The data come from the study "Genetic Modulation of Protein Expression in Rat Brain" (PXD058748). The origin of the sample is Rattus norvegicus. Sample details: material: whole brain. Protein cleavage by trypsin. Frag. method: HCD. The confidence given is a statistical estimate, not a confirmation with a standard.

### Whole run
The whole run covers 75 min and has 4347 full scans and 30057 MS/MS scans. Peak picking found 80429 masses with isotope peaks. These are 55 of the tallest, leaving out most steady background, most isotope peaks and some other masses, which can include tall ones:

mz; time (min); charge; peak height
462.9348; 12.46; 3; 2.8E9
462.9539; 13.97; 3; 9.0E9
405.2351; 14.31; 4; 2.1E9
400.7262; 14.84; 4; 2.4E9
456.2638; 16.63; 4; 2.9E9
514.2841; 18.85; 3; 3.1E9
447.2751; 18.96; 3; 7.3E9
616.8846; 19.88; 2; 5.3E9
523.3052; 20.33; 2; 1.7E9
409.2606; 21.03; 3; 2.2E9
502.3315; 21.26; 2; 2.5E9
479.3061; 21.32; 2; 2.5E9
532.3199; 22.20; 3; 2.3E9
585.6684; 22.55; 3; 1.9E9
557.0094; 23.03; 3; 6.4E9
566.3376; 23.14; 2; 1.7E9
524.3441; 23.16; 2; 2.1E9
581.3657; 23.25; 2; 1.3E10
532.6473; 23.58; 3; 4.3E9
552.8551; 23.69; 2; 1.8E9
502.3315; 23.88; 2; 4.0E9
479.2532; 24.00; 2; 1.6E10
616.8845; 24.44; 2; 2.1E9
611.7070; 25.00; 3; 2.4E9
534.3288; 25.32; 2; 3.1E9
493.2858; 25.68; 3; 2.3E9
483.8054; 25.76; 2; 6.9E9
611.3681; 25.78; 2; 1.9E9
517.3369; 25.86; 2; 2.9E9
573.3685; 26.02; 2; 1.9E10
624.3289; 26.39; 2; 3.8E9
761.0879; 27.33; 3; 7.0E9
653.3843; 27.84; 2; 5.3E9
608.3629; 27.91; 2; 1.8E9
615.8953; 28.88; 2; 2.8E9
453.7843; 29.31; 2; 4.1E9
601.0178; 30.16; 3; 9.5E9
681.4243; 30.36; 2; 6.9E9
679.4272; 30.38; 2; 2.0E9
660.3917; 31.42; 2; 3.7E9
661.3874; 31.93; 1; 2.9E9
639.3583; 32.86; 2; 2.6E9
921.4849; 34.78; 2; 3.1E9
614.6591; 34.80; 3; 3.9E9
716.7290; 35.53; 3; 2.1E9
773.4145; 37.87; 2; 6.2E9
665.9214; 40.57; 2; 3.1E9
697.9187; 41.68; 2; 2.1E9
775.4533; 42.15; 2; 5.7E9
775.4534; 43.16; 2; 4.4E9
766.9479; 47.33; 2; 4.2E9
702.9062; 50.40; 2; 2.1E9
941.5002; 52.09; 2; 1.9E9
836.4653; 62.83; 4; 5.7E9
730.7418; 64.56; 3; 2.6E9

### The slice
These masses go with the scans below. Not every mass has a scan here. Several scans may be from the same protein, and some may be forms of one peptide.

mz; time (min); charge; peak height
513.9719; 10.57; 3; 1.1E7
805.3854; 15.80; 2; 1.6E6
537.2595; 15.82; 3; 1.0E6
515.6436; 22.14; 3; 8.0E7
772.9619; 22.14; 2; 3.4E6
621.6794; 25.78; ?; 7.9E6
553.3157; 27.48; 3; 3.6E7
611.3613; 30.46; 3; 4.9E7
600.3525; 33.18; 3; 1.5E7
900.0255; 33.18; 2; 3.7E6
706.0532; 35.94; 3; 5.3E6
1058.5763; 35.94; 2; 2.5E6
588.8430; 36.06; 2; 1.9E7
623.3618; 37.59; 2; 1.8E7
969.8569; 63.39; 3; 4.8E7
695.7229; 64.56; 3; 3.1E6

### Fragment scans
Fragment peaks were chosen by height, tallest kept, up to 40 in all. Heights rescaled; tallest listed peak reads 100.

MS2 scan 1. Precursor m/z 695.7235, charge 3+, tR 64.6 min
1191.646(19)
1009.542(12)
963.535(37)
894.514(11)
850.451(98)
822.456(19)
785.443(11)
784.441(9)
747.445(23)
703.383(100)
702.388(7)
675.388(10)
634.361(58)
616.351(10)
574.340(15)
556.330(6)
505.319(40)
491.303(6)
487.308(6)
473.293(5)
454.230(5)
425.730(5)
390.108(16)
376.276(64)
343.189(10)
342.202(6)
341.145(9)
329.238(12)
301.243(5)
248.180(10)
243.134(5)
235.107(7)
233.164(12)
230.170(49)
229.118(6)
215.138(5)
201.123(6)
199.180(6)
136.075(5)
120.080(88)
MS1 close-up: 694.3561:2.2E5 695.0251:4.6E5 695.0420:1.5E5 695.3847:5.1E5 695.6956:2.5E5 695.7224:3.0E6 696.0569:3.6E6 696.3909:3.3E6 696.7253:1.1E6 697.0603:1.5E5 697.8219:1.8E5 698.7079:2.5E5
Match: [TMT6plex]-VSGTEFIIDFLEEK[TMT6plex] (99%)
From: Failed axon connections homolog (Faxc, D3ZAT9)
What each peak is: 703.38 is b5, 850.45 is b6, 120.08 is imm(F), 376.28 is y1, 634.36 is y3, 230.17 is cleaved tag, 505.32 is y2, 963.54 is b7, 747.45 is y4, 822.46 is a6, 1191.65 is b9, 574.34 is b4, 329.24 is b1, 1009.54 is y6, 894.51 is y5, 675.39 is a5, 616.35 is y3-H2O, 229.12 is internal ID, 342.20 is internal IID, 556.33 is b4-H2O, 487.31 is y2-H2O, 201.12 is internal ID-CO, 473.29 is b3, 215.14 is internal LE-CO, 243.13 is internal LE, 301.24 is a1

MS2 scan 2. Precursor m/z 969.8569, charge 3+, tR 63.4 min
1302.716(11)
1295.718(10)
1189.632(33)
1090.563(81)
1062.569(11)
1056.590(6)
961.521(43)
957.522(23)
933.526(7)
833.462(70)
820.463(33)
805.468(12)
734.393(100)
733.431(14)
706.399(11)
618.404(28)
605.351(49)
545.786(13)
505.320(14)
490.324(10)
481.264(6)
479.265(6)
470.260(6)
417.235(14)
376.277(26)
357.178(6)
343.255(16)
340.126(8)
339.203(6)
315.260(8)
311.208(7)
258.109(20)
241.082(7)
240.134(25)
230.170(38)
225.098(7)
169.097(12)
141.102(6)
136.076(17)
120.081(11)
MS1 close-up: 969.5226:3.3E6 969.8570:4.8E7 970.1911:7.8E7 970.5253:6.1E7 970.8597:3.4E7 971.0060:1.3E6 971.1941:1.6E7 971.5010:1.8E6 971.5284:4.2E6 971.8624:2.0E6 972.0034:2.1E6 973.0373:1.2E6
Match: [TMT6plex]-LFDEVQEVIYFPAAVHSDLEK[TMT6plex] (99%)
From: Secernin 3 (Scrn3, A0A0G2K189)
What each peak is: 734.39 is b4, 1090.56 is b7, 833.46 is b5, 605.35 is b3, 961.52 is b6, 230.17 is cleaved tag, 820.46 is y5, 1189.63 is b8, 618.40 is y3, 376.28 is y1, 240.13 is internal PAA, 957.52 is y6, 258.11 is internal QE, 136.08 is imm(Y), 343.26 is b1, 733.43 is y4, 505.32 is y2, 169.10 is internal PA, 805.47 is a5, 1062.57 is a7, 706.40 is a4, 120.08 is imm(F), 1302.72 is b9, 490.32 is b2, 1295.72 is y10, 315.26 is a1, 340.13 is internal HSD, 225.10 is internal HS, 933.53 is a6, 141.10 is internal PA-CO, 1056.59 is y7, 339.20 is internal PAAV, 479.27 is y6++, 470.26 is y6-H2O++, 357.18 is internal EVQ

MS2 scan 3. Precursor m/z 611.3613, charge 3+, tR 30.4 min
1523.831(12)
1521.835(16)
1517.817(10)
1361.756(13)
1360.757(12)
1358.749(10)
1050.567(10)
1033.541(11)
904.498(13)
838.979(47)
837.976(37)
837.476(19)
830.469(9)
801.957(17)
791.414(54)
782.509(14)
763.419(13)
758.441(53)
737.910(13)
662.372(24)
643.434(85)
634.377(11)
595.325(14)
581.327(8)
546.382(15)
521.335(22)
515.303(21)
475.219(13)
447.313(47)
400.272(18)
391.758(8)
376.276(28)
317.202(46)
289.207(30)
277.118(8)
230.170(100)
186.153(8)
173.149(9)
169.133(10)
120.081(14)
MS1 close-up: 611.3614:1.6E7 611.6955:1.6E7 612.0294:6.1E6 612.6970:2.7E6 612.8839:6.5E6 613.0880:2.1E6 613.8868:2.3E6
Match: [TMT6plex]-SPTFELERPVAK[TMT6plex] (99%)
From: Secernin 3 (Scrn3, A0A0G2K189)
What each peak is: 230.17 is cleaved tag, 643.43 is y4, 791.41 is b5, 758.44 is y11++, 447.31 is y2, 317.20 is b1, 289.21 is a1, 376.28 is y1, 662.37 is b4, 521.34 is y7++, 515.30 is b3, 400.27 is y5++, 546.38 is y3, 595.33 is b8++, 120.08 is imm(F), 782.51 is y5-NH3, 904.50 is b6, 763.42 is a5, 475.22 is internal PTFE, 634.38 is a4, 1033.54 is b7, 391.76 is y5-NH3++, 277.12 is internal FE

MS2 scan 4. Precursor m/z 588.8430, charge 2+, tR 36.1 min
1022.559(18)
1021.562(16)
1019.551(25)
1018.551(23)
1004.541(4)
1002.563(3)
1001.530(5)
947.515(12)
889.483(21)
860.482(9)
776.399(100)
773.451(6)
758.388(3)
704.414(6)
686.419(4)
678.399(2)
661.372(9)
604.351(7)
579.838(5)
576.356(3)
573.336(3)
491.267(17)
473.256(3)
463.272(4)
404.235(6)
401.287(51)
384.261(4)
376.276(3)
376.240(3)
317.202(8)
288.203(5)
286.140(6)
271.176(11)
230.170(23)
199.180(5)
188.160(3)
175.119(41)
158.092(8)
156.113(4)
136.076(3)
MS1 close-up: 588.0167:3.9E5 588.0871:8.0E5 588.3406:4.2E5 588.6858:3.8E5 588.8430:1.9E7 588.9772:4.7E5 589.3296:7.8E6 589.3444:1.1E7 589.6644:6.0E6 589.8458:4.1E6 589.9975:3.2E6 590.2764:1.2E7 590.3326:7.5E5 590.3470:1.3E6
Match: [TMT6plex]-SSSLGDLLR (99%)
From: Pleckstrin homology domain containing O2 (Plekho2, D3Z9K4)
What each peak is: 776.40 is b6, 401.29 is y3, 175.12 is y1, 230.17 is cleaved tag, 889.48 is b7, 491.27 is b3, 271.18 is y2-NH3, 661.37 is b5, 860.48 is y8, 317.20 is b1, 158.09 is y1-NH3, 604.35 is b4, 404.24 is b2, 286.14 is internal LGD, 773.45 is y7, 579.84 is parent-H2O++, 288.20 is y2, 384.26 is y3-NH3, 686.42 is y6, 463.27 is a3, 573.34 is y5, 473.26 is b3-H2O, 576.36 is a4, 1002.56 is b8, 376.24 is a2, 758.39 is b6-H2O

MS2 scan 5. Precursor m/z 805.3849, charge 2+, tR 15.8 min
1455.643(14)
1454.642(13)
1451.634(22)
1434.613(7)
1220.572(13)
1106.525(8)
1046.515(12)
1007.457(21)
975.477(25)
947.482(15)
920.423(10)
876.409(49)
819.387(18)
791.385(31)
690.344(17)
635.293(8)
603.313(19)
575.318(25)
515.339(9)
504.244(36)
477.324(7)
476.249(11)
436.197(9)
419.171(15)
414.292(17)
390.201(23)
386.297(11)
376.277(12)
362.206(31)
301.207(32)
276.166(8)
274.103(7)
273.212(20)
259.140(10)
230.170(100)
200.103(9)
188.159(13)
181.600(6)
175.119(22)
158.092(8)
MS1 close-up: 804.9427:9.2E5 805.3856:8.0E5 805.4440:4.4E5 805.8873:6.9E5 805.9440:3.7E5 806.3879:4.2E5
Match: [TMT6plex]-C[Carbamidomethyl]NVSEGVAQC[Carbamidomethyl]TR (99%)
From: Triosephosphate isomerase (Tpi1, P48500)
What each peak is: 230.17 is cleaved tag, 876.41 is b6, 504.24 is b2, 791.39 is y7, 362.21 is a1, 975.48 is b7, 575.32 is a3, 390.20 is b1, 175.12 is y1, 1007.46 is y9, 603.31 is b3, 819.39 is b5, 690.34 is b4, 947.48 is a7, 419.17 is y3-NH3, 1220.57 is y11, 1046.52 is b8, 476.25 is a2, 259.14 is y2-NH3, 920.42 is y8, 436.20 is y3, 200.10 is internal AQ, 276.17 is y2, 158.09 is y1-NH3, 635.29 is y5, 1106.53 is y10, 274.10 is internal SEG

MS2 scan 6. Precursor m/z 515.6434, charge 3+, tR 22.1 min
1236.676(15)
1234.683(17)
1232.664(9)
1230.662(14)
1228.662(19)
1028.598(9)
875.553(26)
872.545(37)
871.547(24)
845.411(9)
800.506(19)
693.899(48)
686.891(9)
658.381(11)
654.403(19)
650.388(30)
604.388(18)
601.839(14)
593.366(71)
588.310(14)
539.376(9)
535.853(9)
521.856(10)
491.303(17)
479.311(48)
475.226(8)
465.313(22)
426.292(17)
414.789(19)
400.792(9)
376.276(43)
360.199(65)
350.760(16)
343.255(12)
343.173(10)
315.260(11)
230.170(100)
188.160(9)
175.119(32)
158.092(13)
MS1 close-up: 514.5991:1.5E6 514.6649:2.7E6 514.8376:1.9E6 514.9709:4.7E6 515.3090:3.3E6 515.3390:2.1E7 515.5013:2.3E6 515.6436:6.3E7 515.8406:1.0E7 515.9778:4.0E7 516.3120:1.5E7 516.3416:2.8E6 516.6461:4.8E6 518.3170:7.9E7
Match: [TMT6plex]-LK[TMT6plex]QEIDNAR (99%)
From: Homer protein homolog 1 (Homer1, Q9Z214)
What each peak is: 230.17 is cleaved tag, 593.37 is b6++, 360.20 is y3, 479.31 is b4++, 175.12 is y1, 650.39 is b7++, 414.79 is b3++, 350.76 is b2++, 588.31 is y5, 601.84 is y8++, 158.09 is y1-NH3, 343.26 is b1, 315.26 is a1, 343.17 is y3-NH3, 845.41 is y7, 535.85 is b5++, 475.23 is y4

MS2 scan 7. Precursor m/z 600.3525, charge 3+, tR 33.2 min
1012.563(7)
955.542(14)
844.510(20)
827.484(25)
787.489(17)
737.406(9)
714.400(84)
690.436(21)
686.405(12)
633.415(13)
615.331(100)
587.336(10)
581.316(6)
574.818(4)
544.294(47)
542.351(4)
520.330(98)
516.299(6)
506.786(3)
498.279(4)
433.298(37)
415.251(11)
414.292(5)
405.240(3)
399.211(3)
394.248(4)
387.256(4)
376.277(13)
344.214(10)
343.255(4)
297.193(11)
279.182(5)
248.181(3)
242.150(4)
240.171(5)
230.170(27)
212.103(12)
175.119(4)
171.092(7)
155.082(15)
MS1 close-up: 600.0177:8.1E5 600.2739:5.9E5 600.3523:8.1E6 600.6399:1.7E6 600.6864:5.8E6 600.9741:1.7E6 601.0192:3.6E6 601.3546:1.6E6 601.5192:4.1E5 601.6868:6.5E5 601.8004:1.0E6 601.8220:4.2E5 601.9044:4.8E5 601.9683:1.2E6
Match: [TMT6plex]-NAEAVLQGPGISGK[TMT6plex] (99%)
From: Protein flightless-1 homolog (Flii, Q5RKI5)
What each peak is: 615.33 is b4, 520.33 is y3, 714.40 is b5, 544.29 is b3, 433.30 is y2, 230.17 is cleaved tag, 827.48 is b6, 690.44 is y5, 844.51 is y7, 787.49 is y6, 155.08 is internal GP, 955.54 is b7, 376.28 is y1, 633.42 is y4, 686.41 is a5, 212.10 is internal GPG, 415.25 is b2, 344.21 is b1, 587.34 is a4, 1012.56 is b8, 516.30 is a3, 242.15 is internal LQ, 387.26 is a2, 394.25 is y6++

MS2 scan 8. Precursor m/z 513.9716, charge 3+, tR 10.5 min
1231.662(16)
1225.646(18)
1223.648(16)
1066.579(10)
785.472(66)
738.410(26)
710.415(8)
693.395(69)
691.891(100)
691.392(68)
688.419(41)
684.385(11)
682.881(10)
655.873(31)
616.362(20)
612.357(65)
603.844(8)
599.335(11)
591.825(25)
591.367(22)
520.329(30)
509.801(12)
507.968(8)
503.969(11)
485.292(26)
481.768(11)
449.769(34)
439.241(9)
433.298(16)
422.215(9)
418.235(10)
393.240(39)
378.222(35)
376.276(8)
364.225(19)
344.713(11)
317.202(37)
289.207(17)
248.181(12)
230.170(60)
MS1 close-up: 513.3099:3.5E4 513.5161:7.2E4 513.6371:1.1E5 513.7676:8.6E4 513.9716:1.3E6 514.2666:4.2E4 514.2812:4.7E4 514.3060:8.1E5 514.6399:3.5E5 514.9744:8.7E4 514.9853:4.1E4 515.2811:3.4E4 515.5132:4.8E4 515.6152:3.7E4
Match: [TMT6plex]-SPANRPPASGK[TMT6plex] (99%)
From: Proline rich 36 (Prr36, D3ZUH5)
What each peak is: 785.47 is y6, 612.36 is y10++, 230.17 is cleaved tag, 688.42 is y5, 393.24 is y6++, 317.20 is b1, 378.22 is b5++, 520.33 is y3, 485.29 is b3, 738.41 is b5-NH3, 591.37 is y4, 289.21 is a1, 433.30 is y2, 344.71 is y5++, 599.34 is b4, 418.24 is b6-NH3++, 439.24 is internal PANR, 507.97 is parent-H2O+++, 603.84 is y10-NH3++, 376.28 is y1

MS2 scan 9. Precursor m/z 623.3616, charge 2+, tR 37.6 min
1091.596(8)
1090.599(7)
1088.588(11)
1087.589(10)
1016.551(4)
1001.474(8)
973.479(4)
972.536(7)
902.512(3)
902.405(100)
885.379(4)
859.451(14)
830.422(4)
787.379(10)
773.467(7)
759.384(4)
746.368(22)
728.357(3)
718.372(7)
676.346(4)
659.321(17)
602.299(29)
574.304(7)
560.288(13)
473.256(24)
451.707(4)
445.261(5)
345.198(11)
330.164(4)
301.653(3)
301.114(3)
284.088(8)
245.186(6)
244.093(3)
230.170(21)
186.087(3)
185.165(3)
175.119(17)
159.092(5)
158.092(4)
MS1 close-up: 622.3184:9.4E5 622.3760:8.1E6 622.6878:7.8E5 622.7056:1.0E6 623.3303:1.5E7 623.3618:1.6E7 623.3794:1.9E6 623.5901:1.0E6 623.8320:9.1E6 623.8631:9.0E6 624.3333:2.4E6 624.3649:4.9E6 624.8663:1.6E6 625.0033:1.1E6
Match: [TMT6plex]-NESWILVR (99%)
From: RUS family member 1 (Rusf1, Q499P8)
What each peak is: 473.26 is b2, 746.37 is b4, 230.17 is cleaved tag, 175.12 is y1, 859.45 is b5, 560.29 is b3, 718.37 is a4, 773.47 is y6, 972.54 is b6, 445.26 is a2, 159.09 is imm(W), 158.09 is y1-NH3, 902.51 is y7, 728.36 is b4-H2O

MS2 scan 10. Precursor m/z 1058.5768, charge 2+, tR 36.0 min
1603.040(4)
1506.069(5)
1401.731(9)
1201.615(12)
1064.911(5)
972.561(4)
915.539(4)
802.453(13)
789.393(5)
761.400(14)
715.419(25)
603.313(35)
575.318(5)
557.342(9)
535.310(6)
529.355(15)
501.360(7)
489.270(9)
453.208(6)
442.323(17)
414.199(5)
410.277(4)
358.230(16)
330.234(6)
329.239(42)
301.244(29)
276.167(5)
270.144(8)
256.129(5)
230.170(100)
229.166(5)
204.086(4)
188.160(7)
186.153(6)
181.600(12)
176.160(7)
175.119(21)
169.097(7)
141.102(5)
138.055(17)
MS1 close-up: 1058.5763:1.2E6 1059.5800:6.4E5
Match: [TMT6plex]-VLSADSLGPTSGASSPAITR (98%)
From: Proline rich 36 (Prr36, D3ZUH5)
What each peak is: 230.17 is cleaved tag, 329.24 is b1, 301.24 is a1, 715.42 is b5, 175.12 is y1, 442.32 is b2, 529.36 is b3, 802.45 is b6, 1201.62 is y13, 1401.73 is y15, 557.34 is y5, 501.36 is a3, 169.10 is internal PA, 141.10 is internal PA-CO, 256.13 is internal GPT, 414.20 is internal PTSGA, 276.17 is y2, 915.54 is b7, 972.56 is b8

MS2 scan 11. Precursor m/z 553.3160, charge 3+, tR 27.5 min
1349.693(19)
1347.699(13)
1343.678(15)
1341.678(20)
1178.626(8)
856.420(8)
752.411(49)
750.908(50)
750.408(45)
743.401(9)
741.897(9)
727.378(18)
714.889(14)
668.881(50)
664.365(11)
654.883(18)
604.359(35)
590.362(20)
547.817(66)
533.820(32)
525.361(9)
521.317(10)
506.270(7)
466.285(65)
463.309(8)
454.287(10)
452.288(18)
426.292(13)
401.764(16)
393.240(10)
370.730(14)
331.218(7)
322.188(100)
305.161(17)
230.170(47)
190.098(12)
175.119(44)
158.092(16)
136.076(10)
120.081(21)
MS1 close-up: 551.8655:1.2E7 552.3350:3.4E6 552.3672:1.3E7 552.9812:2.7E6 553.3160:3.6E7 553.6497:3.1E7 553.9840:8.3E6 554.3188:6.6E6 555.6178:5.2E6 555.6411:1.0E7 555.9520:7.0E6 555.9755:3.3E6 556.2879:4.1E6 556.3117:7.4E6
Match: [TMT6plex]-TNK[TMT6plex]EYLEFR (99%)
From: Nipsnap homolog 1 (Nipsnap1, A0A8I6ALY8)
What each peak is: 322.19 is y2, 547.82 is b5++, 466.29 is b4++, 668.88 is b7++, 230.17 is cleaved tag, 175.12 is y1, 604.36 is b6++, 120.08 is imm(F), 727.38 is y5, 305.16 is y2-NH3, 158.09 is y1-NH3, 401.76 is b3++, 664.37 is y8++, 136.08 is imm(Y), 856.42 is y6, 331.22 is b1

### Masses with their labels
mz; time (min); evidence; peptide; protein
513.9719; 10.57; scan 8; [TMT6plex]-SPANRPPASGK[TMT6plex]; Prr36
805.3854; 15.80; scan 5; [TMT6plex]-C[Carbamidomethyl]NVSEGVAQC[Carbamidomethyl]TR; Tpi1
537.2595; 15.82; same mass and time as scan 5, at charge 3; [TMT6plex]-C[Carbamidomethyl]NVSEGVAQC[Carbamidomethyl]TR; Tpi1
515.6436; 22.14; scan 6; [TMT6plex]-LK[TMT6plex]QEIDNAR; Homer1
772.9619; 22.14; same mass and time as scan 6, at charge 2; [TMT6plex]-LK[TMT6plex]QEIDNAR; Homer1
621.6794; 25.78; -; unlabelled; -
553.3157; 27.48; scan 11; [TMT6plex]-TNK[TMT6plex]EYLEFR; Nipsnap1
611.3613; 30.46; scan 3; [TMT6plex]-SPTFELERPVAK[TMT6plex]; Scrn3
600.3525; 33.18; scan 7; [TMT6plex]-NAEAVLQGPGISGK[TMT6plex]; Flii
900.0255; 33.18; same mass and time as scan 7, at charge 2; [TMT6plex]-NAEAVLQGPGISGK[TMT6plex]; Flii
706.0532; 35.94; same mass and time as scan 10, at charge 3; [TMT6plex]-VLSADSLGPTSGASSPAITR; Prr36
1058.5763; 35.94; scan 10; [TMT6plex]-VLSADSLGPTSGASSPAITR; Prr36
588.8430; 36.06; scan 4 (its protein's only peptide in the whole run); [TMT6plex]-SSSLGDLLR; Plekho2 (rests on one peptide)
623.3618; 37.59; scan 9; [TMT6plex]-NESWILVR; Rusf1
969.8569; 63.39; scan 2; [TMT6plex]-LFDEVQEVIYFPAAVHSDLEK[TMT6plex]; Scrn3
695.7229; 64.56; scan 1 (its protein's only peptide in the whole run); [TMT6plex]-VSGTEFIIDFLEEK[TMT6plex]; Faxc (rests on one peptide)

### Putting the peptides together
- Scans 2 and 3: 2 peptides of Secernin 3 (Scrn3, A0A0G2K189). These scans cover residues 30-50 and 324-335 of its 418 residues.
- Scans 8 and 10: 2 peptides of Proline rich 36 (Prr36, D3ZUH5). These scans cover residues 97-107 and 171-190 of its 1079 residues.